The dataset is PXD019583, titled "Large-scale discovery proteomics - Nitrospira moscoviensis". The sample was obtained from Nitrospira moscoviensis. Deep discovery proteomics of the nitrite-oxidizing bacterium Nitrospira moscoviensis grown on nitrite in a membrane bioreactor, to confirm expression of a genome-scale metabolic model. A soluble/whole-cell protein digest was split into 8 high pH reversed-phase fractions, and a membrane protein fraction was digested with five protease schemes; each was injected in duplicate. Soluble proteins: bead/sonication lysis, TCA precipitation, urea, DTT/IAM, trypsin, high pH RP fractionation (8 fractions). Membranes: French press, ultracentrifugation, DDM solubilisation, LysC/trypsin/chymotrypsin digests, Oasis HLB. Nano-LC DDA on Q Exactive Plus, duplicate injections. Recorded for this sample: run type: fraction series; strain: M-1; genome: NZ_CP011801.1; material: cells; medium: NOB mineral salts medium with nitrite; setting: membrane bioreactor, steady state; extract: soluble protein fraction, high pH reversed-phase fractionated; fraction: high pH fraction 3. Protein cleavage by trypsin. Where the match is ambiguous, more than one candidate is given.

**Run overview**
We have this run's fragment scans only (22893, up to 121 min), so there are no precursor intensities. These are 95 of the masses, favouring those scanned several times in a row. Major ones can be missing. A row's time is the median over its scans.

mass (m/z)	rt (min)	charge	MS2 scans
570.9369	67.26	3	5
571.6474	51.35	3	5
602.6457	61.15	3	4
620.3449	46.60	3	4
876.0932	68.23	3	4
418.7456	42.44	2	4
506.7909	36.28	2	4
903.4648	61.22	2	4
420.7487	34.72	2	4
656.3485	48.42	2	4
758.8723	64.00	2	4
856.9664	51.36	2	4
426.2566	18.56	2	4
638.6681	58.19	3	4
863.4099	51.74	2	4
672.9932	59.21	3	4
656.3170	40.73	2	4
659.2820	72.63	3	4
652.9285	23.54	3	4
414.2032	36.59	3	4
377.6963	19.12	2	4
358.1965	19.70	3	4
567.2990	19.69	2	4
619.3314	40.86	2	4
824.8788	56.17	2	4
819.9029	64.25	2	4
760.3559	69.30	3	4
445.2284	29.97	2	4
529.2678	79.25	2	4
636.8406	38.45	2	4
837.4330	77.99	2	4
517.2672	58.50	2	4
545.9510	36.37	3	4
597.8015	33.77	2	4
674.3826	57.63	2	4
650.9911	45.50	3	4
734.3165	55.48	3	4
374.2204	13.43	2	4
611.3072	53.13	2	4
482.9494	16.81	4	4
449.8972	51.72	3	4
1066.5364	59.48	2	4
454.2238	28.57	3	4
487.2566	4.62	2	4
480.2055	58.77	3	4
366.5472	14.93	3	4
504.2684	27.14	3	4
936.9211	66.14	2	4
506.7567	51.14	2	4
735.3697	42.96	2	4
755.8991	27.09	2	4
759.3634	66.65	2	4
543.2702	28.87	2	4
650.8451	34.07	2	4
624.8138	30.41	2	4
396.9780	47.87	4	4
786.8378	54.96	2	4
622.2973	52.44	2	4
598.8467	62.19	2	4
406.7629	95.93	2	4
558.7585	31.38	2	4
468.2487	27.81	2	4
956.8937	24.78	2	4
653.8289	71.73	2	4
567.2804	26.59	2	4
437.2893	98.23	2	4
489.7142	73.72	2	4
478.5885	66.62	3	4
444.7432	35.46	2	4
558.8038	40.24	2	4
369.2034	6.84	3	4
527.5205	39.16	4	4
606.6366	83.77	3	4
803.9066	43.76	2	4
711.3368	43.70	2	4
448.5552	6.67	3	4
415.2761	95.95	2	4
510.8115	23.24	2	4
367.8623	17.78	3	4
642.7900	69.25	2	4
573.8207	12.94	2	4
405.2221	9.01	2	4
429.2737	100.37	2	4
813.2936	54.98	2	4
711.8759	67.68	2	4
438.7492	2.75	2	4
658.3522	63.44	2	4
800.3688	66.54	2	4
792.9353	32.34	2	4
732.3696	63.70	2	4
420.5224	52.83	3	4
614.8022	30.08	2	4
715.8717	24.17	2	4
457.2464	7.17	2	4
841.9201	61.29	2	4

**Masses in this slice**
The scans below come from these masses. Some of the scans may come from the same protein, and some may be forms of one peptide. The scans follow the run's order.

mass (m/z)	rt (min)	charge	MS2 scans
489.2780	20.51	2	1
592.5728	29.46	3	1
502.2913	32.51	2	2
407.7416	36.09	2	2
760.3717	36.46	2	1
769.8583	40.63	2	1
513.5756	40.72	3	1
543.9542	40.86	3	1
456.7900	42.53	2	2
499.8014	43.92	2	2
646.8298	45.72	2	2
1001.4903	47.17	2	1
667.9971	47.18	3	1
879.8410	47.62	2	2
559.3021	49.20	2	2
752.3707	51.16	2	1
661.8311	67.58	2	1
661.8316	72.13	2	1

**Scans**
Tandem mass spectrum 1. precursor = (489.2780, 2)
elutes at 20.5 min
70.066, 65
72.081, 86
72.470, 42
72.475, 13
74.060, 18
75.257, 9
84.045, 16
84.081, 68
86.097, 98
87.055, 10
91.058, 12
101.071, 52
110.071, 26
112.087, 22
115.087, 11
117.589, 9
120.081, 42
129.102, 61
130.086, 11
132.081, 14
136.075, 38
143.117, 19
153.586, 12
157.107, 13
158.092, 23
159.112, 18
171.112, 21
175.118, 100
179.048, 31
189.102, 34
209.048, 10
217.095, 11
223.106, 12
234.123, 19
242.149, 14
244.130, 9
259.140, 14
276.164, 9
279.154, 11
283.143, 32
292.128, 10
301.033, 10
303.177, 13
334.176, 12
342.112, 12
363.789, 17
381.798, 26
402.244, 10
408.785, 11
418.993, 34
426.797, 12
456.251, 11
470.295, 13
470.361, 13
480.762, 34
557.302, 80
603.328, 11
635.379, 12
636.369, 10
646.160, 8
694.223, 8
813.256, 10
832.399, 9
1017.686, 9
Assignments:
  72.081 imm. V
  74.060 imm. T
  84.045 imm. E-H2O
  86.097 imm. L/I
  112.087 imm. R-NH3
  120.081 imm. F
  157.107 y1-H2O
  158.092 y1-NH3
  175.118 y1
  259.140 y2-NH3
  276.164 y2
  456.251 b4
  480.762 precursor-NH3^2+
  603.328 b5
  635.379 y5
Putative peptide: RGEIFVTR
ID confidence: very strong, 99%
Protein: GDP-mannose 4,6-dehydratase (MUR, A0A0K2GG12)

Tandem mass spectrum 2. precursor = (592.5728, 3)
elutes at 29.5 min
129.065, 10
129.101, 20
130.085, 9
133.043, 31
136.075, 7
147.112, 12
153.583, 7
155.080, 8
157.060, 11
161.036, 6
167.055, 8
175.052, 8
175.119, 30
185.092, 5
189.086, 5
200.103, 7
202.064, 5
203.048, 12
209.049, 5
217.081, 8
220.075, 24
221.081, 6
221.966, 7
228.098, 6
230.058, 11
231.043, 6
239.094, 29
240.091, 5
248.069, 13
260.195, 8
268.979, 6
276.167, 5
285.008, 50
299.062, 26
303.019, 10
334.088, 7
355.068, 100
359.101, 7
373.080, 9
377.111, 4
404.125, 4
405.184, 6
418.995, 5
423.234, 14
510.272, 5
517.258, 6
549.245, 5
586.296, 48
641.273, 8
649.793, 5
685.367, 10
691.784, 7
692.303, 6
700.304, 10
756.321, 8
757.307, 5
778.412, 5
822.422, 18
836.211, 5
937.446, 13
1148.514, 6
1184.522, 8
Assignments:
  133.043 a1
  136.075 imm. Y
  175.119 y1
  220.075 a2
  230.058 b2-H2O
  248.069 b2
  276.167 y2
  359.101 b3-H2O
  377.111 b3
  423.234 y3
  549.245 y8^2+
  586.296 y4
  641.273 y10-NH3^2+
  685.367 y5
  691.784 y11-NH3^2+
  700.304 y11^2+
  756.321 y12-NH3^2+
  822.422 y6
  937.446 y7
  1184.522 y9
Putative peptide: C(cam)SETNSC(cam)DHVYFTR
ID confidence: very strong, 99%
Protein: Outer membrane lipoprotein BamD-like domain-containing protein (NITMOv2_2231, A0A0K2GDF4)

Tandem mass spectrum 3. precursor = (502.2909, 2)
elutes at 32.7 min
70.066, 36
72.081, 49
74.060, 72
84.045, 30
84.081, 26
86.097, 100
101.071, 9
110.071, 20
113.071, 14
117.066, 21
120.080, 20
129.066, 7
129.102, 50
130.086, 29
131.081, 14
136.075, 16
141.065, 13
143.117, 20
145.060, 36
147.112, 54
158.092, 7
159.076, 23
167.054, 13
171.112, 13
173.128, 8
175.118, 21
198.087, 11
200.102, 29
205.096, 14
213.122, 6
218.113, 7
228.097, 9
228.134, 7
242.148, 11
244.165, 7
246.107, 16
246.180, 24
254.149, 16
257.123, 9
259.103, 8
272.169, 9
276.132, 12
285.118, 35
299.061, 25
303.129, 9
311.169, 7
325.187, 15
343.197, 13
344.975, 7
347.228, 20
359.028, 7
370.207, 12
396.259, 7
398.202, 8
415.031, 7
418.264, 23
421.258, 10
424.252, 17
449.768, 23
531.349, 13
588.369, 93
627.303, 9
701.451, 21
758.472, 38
Assignments:
  72.081 imm. V
  74.060 imm. T
  84.081 imm. K-NH3
  86.097 imm. L/I
  117.066 a2
  129.102 y1-H2O
  130.086 y1-NH3
  131.081 internal-GT-CO
  141.065 internal-GT-H2O
  143.117 internal-GL-CO
  145.060 b2
  147.112 y1
  159.076 internal-GT
  171.112 internal-GL
  218.113 a3
  228.097 b3-H2O
  228.134 internal-GLG
  242.148 internal-GLA
  246.107 b3
  246.180 y2
  285.118 b4-H2O
  303.129 b4
  343.197 internal-GLAT
  347.228 y3
  398.202 b5-H2O
  418.264 y4
  421.258 y9-H2O^2+
  449.768 y10-H2O^2+
  531.349 y5
  588.369 y6
  701.451 y7
  758.472 y8
Putative peptide: SGTGLGLATVK
ID confidence: very strong, 99%
Protein: histidine kinase (NITMOv2_0569, A0A0K2G7U8)

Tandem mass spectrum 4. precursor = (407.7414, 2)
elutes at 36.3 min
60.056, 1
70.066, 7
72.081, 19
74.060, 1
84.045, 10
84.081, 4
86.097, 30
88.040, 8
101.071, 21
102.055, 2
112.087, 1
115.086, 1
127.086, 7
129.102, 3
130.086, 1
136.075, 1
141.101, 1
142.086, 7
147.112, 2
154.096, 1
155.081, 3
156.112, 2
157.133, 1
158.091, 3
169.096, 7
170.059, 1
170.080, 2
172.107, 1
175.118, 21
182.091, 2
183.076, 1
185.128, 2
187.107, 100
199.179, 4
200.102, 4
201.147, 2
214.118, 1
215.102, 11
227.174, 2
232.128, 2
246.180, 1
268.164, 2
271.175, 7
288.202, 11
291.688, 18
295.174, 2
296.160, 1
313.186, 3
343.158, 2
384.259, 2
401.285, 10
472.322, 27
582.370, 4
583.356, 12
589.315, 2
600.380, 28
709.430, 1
Assignments:
  72.081 imm. V
  84.045 imm. Q-NH3
  86.097 imm. L/I
  88.040 a1
  101.071 imm. Q
  112.087 imm. R-NH3
  157.133 internal-AI-CO
  158.091 y1-NH3
  172.107 internal-QA-CO
  175.118 y1
  185.128 internal-AI
  187.107 a2
  199.179 internal-IL-CO
  200.102 internal-QA
  215.102 b2
  227.174 internal-IL
  271.175 y2-NH3
  288.202 y2
  313.186 internal-QAI
  343.158 b3
  384.259 y3-NH3
  401.285 y3
  472.322 y4
  583.356 y5-NH3
  600.380 y5
Putative peptide: DVQAILR
ID confidence: very strong, 99%
Protein: histidine kinase (NITMOv2_0569, A0A0K2G7U8)

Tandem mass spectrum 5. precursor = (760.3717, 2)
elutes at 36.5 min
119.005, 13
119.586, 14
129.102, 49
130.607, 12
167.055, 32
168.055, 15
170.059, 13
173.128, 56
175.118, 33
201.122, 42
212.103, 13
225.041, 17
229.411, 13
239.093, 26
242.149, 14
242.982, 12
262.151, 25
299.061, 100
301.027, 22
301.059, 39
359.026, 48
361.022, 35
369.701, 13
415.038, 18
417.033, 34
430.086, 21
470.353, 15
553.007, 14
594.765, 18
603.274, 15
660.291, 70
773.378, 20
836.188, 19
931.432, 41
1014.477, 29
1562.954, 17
Assignments:
  173.128 a2
  175.118 y1
  201.122 b2
  262.151 y2
  594.765 y11-H2O^2+
  603.274 y5
  660.291 y6
  773.378 y7
  931.432 y9
  1014.477 y10-CH4SO
Putative peptide: TVIQM(ox)GTIGPDESR
ID confidence: very strong, 99%
Protein: 3-hydroxyacid dehydrogenase (NITMOv2_4821, A0A0K2GK06)

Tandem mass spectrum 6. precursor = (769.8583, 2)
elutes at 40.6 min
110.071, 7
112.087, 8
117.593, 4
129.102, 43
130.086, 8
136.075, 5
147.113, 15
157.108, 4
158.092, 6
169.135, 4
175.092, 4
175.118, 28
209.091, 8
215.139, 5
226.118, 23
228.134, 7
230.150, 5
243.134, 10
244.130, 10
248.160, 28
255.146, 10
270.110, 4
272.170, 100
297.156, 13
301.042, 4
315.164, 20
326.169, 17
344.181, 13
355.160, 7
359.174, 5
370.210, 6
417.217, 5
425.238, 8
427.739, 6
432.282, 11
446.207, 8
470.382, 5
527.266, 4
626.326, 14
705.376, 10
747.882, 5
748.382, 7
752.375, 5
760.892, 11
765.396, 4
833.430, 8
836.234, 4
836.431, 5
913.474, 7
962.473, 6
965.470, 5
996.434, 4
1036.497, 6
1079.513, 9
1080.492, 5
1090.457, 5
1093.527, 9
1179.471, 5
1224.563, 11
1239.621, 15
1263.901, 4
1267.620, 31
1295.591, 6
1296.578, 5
Assignments:
  129.102 y1-H2O
  130.086 y1-NH3
  147.113 y1
  226.118 b2-H2O
  230.150 y2-H2O
  244.130 b2
  248.160 y2
  297.156 b3-H2O
  315.164 b3
  344.181 y7-H2O^2+
  417.217 y8^2+
  432.282 y4
  446.207 b4
  705.376 y7
  833.430 y8
  962.473 y9
  1093.527 y10
  1224.563 y11
  1295.591 y12
Putative peptide: DKAMMEQASDAITK
ID confidence: very strong, 99%
Protein: histidine kinase (NITMOv2_0569, A0A0K2G7U8)

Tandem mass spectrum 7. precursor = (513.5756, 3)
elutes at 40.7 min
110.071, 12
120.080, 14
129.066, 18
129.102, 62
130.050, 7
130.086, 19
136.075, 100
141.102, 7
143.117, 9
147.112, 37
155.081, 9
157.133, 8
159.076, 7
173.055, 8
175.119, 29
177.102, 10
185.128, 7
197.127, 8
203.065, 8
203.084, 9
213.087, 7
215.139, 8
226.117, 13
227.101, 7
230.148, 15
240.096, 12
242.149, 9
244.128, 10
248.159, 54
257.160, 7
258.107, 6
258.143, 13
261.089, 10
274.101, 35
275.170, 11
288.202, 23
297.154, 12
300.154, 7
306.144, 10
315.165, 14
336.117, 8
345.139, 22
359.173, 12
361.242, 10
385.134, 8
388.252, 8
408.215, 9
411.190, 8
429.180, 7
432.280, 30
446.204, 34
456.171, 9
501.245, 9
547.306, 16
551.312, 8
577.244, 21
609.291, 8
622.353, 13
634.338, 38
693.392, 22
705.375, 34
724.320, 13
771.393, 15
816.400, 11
The same neutral mass as scan 6, in a different charge state and at about the same time. The peaks in common include that scan's b2, b3, b4, y1, y2, y4 and y7.
Assignments:
  129.102 y1-H2O
  130.086 y1-NH3
  147.112 y1
  226.117 b2-H2O
  227.101 b2-NH3
  230.148 y2-H2O
  244.128 b2
  248.159 y2
  274.101 internal-ASD
  297.154 b3-H2O
  300.154 internal-DAI
  315.165 b3
  345.139 internal-ASDA
  361.242 y3
  408.215 y8-H2O^2+
  429.180 b4-NH3
  432.280 y4
  446.204 b4
  547.306 y5
  577.244 b5
  634.338 y6
  705.375 y7
  816.400 y8-NH3
Putative peptide: DKAMMEQASDAITK
ID confidence: very strong, 99%
Protein: histidine kinase (NITMOv2_0569, A0A0K2G7U8)

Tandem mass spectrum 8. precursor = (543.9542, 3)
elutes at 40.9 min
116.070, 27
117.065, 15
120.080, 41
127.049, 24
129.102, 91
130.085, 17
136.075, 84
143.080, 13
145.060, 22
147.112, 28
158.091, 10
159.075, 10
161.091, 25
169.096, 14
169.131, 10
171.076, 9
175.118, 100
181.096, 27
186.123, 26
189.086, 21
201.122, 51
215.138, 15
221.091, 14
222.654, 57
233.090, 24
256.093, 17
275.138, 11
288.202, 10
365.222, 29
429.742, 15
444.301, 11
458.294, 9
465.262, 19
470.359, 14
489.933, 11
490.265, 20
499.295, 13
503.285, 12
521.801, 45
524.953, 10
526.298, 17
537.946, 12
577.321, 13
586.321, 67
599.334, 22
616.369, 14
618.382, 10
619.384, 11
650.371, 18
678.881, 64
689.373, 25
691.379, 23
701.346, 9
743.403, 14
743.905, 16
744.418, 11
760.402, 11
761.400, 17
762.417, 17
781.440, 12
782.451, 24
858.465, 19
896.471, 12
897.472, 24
Assignments:
  117.065 a2
  127.049 b2-H2O
  145.060 b2
  158.091 y1-NH3
  175.118 y1
  222.654 y3^2+
  256.093 b3-H2O
  365.222 y6^2+
  429.742 y7^2+
  444.301 y3
  465.262 y8^2+
  521.801 y9^2+
  537.946 precursor-H2O^3+
  577.321 y10-H2O^2+
  586.321 y10^2+
  599.334 y5-NH3
  650.371 y11^2+
  678.881 y12^2+
  701.346 b7
  743.403 y13^2+
  743.905 y13^2+ isotope
  858.465 y7
Putative peptide: GSEGKELAEIGDLRR
ID confidence: very strong, 99%
Protein: Dihydroorotase (pyrC, A0A0K2GFT9)

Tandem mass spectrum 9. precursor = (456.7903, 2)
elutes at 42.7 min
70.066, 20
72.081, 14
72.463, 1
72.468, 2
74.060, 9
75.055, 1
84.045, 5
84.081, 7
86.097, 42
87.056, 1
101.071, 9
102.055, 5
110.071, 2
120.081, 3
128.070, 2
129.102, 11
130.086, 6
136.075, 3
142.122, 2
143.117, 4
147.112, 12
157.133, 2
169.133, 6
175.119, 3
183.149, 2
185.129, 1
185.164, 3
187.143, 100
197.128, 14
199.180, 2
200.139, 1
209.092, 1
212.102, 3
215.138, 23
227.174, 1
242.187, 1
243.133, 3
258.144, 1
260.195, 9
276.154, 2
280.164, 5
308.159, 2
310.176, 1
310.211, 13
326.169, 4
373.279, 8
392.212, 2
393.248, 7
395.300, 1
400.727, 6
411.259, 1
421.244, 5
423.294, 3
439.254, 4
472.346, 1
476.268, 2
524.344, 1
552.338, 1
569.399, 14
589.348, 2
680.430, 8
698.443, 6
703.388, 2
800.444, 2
Assignments:
  70.066 imm. P
  72.081 imm. V
  74.060 a1
  84.045 imm. E-H2O
  84.081 imm. K-NH3
  86.097 imm. L/I
  102.055 imm. E
  129.102 y1-H2O
  130.086 y1-NH3
  147.112 y1
  187.143 a2
  197.128 b2-H2O
  199.180 internal-IL-CO
  215.138 b2
  227.174 internal-IL
  242.187 y2-H2O
  243.133 internal-LE
  260.195 y2
  310.211 internal-PVI
  326.169 b3-H2O
  373.279 y3
  423.294 internal-PVIL
  439.254 internal-LEPV
  472.346 y4
  569.399 y5
  680.430 y6-H2O
  698.443 y6
Putative peptide: TLEPVILK
ID confidence: very strong, 99%
Protein: histidine kinase (NITMOv2_0569, A0A0K2G7U8)

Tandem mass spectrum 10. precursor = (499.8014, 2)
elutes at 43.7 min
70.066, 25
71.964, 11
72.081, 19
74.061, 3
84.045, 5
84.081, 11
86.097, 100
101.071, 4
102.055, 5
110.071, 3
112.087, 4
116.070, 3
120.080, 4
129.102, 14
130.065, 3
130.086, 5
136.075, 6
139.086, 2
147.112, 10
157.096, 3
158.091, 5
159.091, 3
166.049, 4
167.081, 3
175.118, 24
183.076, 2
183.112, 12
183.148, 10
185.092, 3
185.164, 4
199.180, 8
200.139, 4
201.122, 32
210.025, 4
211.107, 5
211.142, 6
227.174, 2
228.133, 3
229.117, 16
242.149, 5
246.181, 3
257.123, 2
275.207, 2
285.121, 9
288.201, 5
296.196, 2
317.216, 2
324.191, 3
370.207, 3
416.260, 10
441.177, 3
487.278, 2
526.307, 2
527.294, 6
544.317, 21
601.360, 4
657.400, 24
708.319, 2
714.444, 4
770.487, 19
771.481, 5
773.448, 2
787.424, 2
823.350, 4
Assignments:
  72.081 imm. V
  84.045 imm. E-H2O
  86.097 imm. L/I
  101.071 imm. Q
  102.055 a1
  112.087 imm. R-NH3
  158.091 y1-NH3
  175.118 y1
  199.180 internal-IL-CO
  201.122 a2
  211.107 b2-H2O
  227.174 internal-IL
  229.117 b2
  242.149 internal-LQ
  257.123 internal-QQ
  288.201 y2
  324.191 b3-H2O
  370.207 internal-LQQ
  416.260 y3
  526.307 y4-H2O
  527.294 y4-NH3
  544.317 y4
  657.400 y5
  770.487 y6
Putative peptide: EVILQQLR
ID confidence: very strong, 99%
Protein: Outer membrane lipoprotein BamD-like domain-containing protein (NITMOv2_2231, A0A0K2GDF4)

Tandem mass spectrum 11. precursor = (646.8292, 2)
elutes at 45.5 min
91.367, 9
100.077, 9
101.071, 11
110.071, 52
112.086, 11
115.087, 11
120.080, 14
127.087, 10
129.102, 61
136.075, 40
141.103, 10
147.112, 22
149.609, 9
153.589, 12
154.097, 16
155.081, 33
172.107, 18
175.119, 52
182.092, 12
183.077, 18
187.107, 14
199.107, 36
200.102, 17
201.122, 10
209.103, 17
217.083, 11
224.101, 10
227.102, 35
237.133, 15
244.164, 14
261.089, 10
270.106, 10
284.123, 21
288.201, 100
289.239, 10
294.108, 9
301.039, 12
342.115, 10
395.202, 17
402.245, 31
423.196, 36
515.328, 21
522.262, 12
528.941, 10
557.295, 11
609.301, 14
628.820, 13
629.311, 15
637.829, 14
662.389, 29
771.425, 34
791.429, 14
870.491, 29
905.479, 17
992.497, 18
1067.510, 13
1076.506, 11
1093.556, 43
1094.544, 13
Assignments:
  101.071 a1
  112.086 imm. R-NH3
  120.080 imm. F
  172.107 a2
  175.119 y1
  182.092 b2-H2O
  183.077 b2-NH3
  200.102 b2
  284.123 b3-NH3
  288.201 y2
  402.245 y3
  515.328 y4
  637.829 precursor-H2O^2+
  662.389 y5
  791.429 y6
  905.479 y7
  992.497 y8
  1093.556 y9
Putative peptide: QATSNEFINIR
ID confidence: very strong, 99%
Protein: GDP-mannose 4,6-dehydratase (MUR, A0A0K2GG12)

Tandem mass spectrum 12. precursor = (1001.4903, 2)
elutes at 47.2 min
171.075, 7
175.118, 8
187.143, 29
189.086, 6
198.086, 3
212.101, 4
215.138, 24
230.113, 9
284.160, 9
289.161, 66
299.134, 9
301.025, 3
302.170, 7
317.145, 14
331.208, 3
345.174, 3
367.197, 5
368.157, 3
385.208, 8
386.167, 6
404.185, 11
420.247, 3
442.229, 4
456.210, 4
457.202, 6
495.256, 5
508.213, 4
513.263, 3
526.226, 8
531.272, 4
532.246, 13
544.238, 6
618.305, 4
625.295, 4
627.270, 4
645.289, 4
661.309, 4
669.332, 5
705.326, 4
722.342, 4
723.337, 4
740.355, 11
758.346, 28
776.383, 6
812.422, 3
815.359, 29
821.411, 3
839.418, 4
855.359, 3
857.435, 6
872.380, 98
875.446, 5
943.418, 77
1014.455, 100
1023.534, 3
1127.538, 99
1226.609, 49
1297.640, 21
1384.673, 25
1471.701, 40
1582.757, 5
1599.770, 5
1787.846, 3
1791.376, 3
Assignments:
  171.075 internal-ST-H2O
  175.118 y1
  187.143 a2
  189.086 internal-ST
  212.101 internal-GGP
  215.138 b2
  230.113 internal-TQ
  284.160 b3-H2O
  289.161 y3
  299.134 internal-STQ-H2O
  302.170 b3
  317.145 internal-STQ
  345.174 internal-SSAV
  385.208 b4-H2O
  404.185 y4
  513.263 b5-H2O
  531.272 b5
  532.246 y5
  618.305 b6
  758.346 y7
  776.383 b8
  815.359 y8
  855.359 y9-NH3
  857.435 b9-H2O
  872.380 y9
  875.446 b9
  943.418 y10
  1014.455 y11
  1127.538 y12
  1226.609 y13
  1297.640 y14
  1384.673 y15
  1471.701 y16
  1599.770 y17
  1787.846 y19
Putative peptide: TLSTQSSAVLAAGGPEQDGGR
ID confidence: very strong, 99%
Protein: histidine kinase (NITMOv2_0569, A0A0K2G7U8)

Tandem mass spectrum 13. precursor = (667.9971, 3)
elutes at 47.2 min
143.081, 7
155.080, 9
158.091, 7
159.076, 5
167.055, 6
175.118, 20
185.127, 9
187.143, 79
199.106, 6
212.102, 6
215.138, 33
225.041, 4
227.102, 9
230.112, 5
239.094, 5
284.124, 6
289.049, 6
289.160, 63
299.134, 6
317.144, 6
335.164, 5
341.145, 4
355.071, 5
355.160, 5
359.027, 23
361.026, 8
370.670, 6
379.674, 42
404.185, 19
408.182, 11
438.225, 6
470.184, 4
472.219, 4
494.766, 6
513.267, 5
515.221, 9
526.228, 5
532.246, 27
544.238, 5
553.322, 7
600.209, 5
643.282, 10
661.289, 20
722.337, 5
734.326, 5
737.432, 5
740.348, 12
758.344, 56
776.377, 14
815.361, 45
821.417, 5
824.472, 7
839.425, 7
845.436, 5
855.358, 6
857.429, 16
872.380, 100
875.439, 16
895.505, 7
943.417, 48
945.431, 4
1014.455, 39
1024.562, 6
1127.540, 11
Same neutral mass as scan 12, at another charge and at about the same time. Shared peaks include that scan's y4, y5, y7, y8, y9, y10, y11 and y12.
Assignments:
  143.081 internal-AA
  155.080 internal-GP
  158.091 y1-NH3
  159.076 internal-SA
  175.118 y1
  185.127 internal-LA
  187.143 a2
  199.106 internal-PE-CO
  212.102 internal-GGP
  215.138 b2
  227.102 internal-PE
  230.112 internal-TQ
  284.124 internal-GPE
  289.160 y3
  299.134 internal-STQ-H2O
  317.144 internal-STQ
  341.145 internal-GGPE
  355.160 internal-PEQ
  370.670 y7-H2O^2+
  379.674 y7^2+
  404.185 y4
  408.182 y8^2+
  470.184 internal-PEQD
  513.267 b5-H2O
  515.221 y5-NH3
  532.246 y5
  643.282 y6-H2O
  661.289 y6
  758.344 y7
  776.377 b8
  815.361 y8
  855.358 y9-NH3
  857.429 b9-H2O
  872.380 y9
  875.439 b9
  943.417 y10
  1014.455 y11
  1127.540 y12
Putative peptide: TLSTQSSAVLAAGGPEQDGGR
ID confidence: very strong, 99%
Protein: histidine kinase (NITMOv2_0569, A0A0K2G7U8)

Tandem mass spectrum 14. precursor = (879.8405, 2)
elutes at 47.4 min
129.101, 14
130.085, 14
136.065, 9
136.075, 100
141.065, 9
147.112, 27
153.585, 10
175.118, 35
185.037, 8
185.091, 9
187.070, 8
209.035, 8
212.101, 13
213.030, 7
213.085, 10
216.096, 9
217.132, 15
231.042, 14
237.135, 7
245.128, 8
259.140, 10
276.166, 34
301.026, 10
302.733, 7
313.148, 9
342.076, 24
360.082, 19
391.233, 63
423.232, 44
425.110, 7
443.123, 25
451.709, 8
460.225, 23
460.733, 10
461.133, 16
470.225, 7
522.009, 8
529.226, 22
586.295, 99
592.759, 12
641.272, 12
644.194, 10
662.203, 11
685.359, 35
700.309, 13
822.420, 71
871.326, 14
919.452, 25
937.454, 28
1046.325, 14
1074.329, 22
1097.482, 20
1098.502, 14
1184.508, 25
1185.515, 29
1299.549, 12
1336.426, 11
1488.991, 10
Relative to scan 2, this peptide measures about 17.03 Da lighter. Recurring here: scan 2's y2, y3, y4, y5, y6, y7, y9 and y11^2+. Shifted by that mass: scan 2's b2 to 231.042, b3 to 360.082.
Assignments:
  136.075 imm. Y
  175.118 y1
  213.030 b2-H2O
  216.096 internal-TN
  231.042 b2
  237.135 internal-HV
  259.140 y2-NH3
  276.166 y2
  342.076 b3-H2O
  360.082 b3
  423.232 y3
  443.123 b4-H2O
  460.225 y7-H2O^2+
  461.133 b4
  586.295 y4
  592.759 y9^2+
  641.272 y10-NH3^2+
  644.194 b6-H2O
  662.203 b6
  685.359 y5
  700.309 y11^2+
  822.420 y6
  871.326 precursor-NH3^2+
  919.452 y7-H2O
  937.454 y7
  1046.325 a9
  1074.329 b9
  1097.482 y8
  1184.508 y9
  1185.515 y9 isotope
  1336.426 b11
Putative peptide: C(pyrocam)SETNSC(cam)DHVYFTR
ID confidence: moderate, 75%
Protein: Outer membrane lipoprotein BamD-like domain-containing protein (NITMOv2_2231, A0A0K2GDF4), if the peptide is right

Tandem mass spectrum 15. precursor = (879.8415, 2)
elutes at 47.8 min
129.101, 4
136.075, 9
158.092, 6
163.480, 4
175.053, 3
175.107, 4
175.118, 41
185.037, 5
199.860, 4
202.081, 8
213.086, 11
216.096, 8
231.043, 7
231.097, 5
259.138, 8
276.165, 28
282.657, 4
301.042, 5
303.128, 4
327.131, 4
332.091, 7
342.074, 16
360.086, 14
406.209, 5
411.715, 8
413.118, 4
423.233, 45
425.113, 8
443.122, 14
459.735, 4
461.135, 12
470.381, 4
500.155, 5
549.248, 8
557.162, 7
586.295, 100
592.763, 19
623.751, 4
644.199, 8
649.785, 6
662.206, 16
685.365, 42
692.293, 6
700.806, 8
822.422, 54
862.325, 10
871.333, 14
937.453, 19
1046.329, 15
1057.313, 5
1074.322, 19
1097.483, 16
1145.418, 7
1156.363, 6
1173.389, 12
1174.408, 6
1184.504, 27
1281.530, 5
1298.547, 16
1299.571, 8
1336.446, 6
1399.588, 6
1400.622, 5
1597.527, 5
Against scan 2, this peptide measures about 17.03 Da lighter. Shared peaks include scan 2's y2, y3, y4, y5, y6, y7, y8^2+ and y9. Moved by the same mass: scan 2's b2 to 231.043, b3 to 360.086.
Assignments:
  136.075 imm. Y
  158.092 y1-NH3
  175.118 y1
  202.081 internal-NS
  213.086 internal-ET-H2O
  216.096 internal-TN
  231.043 b2
  231.097 internal-ET
  259.138 y2-NH3
  276.165 y2
  303.128 internal-TNS
  332.091 a3
  342.074 b3-H2O
  360.086 b3
  406.209 y3-NH3
  423.233 y3
  443.122 b4-H2O
  461.135 b4
  500.155 internal-SC(cam)DH
  549.248 y8^2+
  557.162 b5-H2O
  586.295 y4
  592.763 y9^2+
  644.199 b6-H2O
  649.785 y10^2+
  662.206 b6
  685.365 y5
  822.422 y6
  871.333 precursor-NH3^2+
  937.453 y7
  1046.329 a9
  1057.313 b9-NH3
  1074.322 b9
  1097.483 y8
  1156.363 b10-NH3
  1173.389 b10
  1184.504 y9
  1281.530 y10-NH3
  1298.547 y10
  1336.446 b11
  1399.588 y11
Putative peptide: C(pyrocam)SETNSC(cam)DHVYFTR
ID confidence: moderate, 75%
Protein: Outer membrane lipoprotein BamD-like domain-containing protein (NITMOv2_2231, A0A0K2GDF4), if the peptide is right

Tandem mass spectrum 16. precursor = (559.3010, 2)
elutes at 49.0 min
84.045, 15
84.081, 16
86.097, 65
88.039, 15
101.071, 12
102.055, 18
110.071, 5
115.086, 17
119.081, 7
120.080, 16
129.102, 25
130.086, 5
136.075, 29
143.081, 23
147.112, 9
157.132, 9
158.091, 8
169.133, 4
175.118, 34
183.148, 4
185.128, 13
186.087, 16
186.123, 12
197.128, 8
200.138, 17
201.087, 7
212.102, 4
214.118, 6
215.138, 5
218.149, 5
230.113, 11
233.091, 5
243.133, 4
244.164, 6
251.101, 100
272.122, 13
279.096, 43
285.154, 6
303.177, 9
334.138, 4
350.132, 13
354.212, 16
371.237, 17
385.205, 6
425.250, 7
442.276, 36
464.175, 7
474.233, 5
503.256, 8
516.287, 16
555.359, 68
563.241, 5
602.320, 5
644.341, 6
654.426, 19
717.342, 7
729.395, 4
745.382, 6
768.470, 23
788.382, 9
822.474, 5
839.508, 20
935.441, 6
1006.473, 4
Assignments:
  86.097 imm. L/I
  88.039 a1
  136.075 imm. Y
  157.132 internal-IA-CO
  158.091 y1-NH3
  169.133 internal-PV-CO
  175.118 y1
  185.128 internal-IA
  186.087 internal-AN
  186.123 internal-NV-CO
  197.128 internal-PV
  214.118 internal-NV
  251.101 a2
  279.096 b2
  285.154 internal-ANV
  350.132 b3
  354.212 y3-NH3
  371.237 y3
  425.250 y4-NH3
  442.276 y4
  464.175 b4
  555.359 y5
  563.241 b5
  654.426 y6
  768.470 y7
  822.474 y8-NH3
  839.508 y8
Putative peptide: DYANVIAPVR
ID confidence: very strong, 99%
Protein: histidine kinase (NITMOv2_0569, A0A0K2G7U8)
Probable second peptide in the scan: AAELITQAETQGGVGAR (3+), giving b2 143.081, b3 272.122, y3 303.177, b4 385.205, y6 516.287, y7 644.341

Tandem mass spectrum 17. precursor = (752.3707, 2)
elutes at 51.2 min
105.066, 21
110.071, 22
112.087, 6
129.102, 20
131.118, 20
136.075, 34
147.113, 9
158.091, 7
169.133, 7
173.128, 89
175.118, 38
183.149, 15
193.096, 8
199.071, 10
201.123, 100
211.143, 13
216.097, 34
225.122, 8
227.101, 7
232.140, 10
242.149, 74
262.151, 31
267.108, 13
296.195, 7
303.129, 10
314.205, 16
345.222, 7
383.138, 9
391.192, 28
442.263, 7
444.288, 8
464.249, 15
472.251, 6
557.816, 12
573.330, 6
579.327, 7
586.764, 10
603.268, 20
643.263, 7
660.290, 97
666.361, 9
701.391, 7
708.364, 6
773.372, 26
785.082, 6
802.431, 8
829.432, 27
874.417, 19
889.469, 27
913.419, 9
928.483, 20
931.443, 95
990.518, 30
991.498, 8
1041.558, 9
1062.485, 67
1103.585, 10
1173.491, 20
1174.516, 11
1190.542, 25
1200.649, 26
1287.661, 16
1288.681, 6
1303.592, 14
Against scan 5, the neutral mass is about 16.00 Da lighter. Recurring here: scan 5's b2, y1, y2, y5, y6, y7 and y9.
Assignments:
  112.087 imm. R-NH3
  158.091 y1-NH3
  173.128 a2
  175.118 y1
  201.123 b2
  242.149 internal-IQ
  262.151 y2
  296.195 b3-H2O
  314.205 b3
  391.192 y3
  442.263 b4
  586.764 y11-H2O^2+
  603.268 y5
  643.263 y6-NH3
  660.290 y6
  773.372 y7
  874.417 y8
  913.419 y9-H2O
  931.443 y9
  1062.485 y10
  1190.542 y11
Putative peptide: TVIQMGTIGPDESR
ID confidence: very strong, 99%
Protein: 3-hydroxyacid dehydrogenase (NITMOv2_4821, A0A0K2GK06)

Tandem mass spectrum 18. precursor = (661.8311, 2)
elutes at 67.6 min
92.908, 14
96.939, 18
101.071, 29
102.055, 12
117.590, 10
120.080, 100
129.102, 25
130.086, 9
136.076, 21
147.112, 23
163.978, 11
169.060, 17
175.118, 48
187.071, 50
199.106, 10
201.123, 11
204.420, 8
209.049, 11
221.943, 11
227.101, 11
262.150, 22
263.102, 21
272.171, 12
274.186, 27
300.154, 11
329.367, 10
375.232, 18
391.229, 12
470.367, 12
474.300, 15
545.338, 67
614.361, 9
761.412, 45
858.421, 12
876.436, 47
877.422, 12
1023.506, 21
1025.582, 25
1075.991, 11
Assignments:
  102.055 a1
  120.080 imm. F
  169.060 b2-H2O
  175.118 y1
  187.071 b2
  201.123 internal-LS
  262.150 y2
  263.102 internal-FD
  300.154 b3
  375.232 y3
  474.300 y4
  545.338 y5
  761.412 y7
  858.421 y8-H2O
  876.436 y8
  1023.506 y9
Putative peptide: EGLFDTN(deam)AVLSR
ID confidence: very strong, 98%
Protein: histidine kinase (NITMOv2_0569, A0A0K2G7U8)

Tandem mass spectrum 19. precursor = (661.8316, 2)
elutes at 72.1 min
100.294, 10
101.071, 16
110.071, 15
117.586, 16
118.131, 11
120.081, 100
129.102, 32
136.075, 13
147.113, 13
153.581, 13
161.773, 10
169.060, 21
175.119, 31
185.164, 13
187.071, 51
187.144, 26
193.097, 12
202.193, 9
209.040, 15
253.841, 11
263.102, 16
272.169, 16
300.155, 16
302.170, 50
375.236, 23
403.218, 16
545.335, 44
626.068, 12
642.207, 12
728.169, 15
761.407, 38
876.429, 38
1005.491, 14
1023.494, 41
The same precursor as scan 18, but 5 min later. The peaks in common include scan 18's b2, b3, y1, y3, y5, y7, y8 and y9.
Assignments:
  120.081 imm. F
  169.060 b2-H2O
  175.119 y1
  187.071 b2
  263.102 internal-FD
  300.155 b3
  375.236 y3
  545.335 y5
  761.407 y7
  876.429 y8
  1005.491 y9-H2O
  1023.494 y9
Putative peptide: EGLFDTN(deam)AVLSR
ID confidence: very strong, 98%
Protein: histidine kinase (NITMOv2_0569, A0A0K2G7U8)

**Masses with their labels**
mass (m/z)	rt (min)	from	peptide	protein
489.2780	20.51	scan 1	RGEIFVTR	MUR
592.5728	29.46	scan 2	C(cam)SETNSC(cam)DHVYFTR	Outer membrane lipoprotein BamD-like domain-containing protein (A0A0K2GDF4)
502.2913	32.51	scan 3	SGTGLGLATVK	histidine kinase (A0A0K2G7U8)
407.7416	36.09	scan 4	DVQAILR	histidine kinase (A0A0K2G7U8)
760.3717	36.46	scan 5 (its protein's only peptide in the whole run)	TVIQM(ox)GTIGPDESR	3-hydroxyacid dehydrogenase (A0A0K2GK06) (rests on one peptide)
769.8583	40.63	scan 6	DKAMMEQASDAITK	histidine kinase (A0A0K2G7U8)
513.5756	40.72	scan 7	DKAMMEQASDAITK	histidine kinase (A0A0K2G7U8)
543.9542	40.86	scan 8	GSEGKELAEIGDLRR	pyrC
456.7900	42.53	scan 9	TLEPVILK	histidine kinase (A0A0K2G7U8)
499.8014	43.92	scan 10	EVILQQLR	Outer membrane lipoprotein BamD-like domain-containing protein (A0A0K2GDF4)
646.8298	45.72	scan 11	QATSNEFINIR	MUR
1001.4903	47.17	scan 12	TLSTQSSAVLAAGGPEQDGGR	histidine kinase (A0A0K2G7U8)
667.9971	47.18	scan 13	TLSTQSSAVLAAGGPEQDGGR	histidine kinase (A0A0K2G7U8)
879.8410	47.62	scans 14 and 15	C(pyrocam)SETNSC(cam)DHVYFTR (uncertain)	Outer membrane lipoprotein BamD-like domain-containing protein (A0A0K2GDF4), if the peptide is right
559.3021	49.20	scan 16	DYANVIAPVR	histidine kinase (A0A0K2G7U8)
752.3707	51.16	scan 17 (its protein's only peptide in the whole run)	TVIQMGTIGPDESR	3-hydroxyacid dehydrogenase (A0A0K2GK06) (rests on one peptide)
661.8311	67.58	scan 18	EGLFDTN(deam)AVLSR	histidine kinase (A0A0K2G7U8)
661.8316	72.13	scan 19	EGLFDTN(deam)AVLSR	histidine kinase (A0A0K2G7U8)

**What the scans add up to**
- Scans 1 and 11: 2 peptides of GDP-mannose 4,6-dehydratase (MUR, A0A0K2GG12). These scans cover residues 43-53 and 193-200 of its 342 residues.
- Scans 2 and 10: 2 peptides of Outer membrane lipoprotein BamD-like domain-containing protein (NITMOv2_2231, A0A0K2GDF4). These scans cover residues 56-69 and 151-158 of its 254 residues. Scans 14 and 15 may belong here too.
- Scans 3, 4, 6, 7, 9, 12, 13, 16, 18 and 19: 7 peptides of histidine kinase (NITMOv2_0569, A0A0K2G7U8). These scans cover residues 77-104, 147-160, 165-176, 338-345, 489-498 and 569-579 of its 627 residues.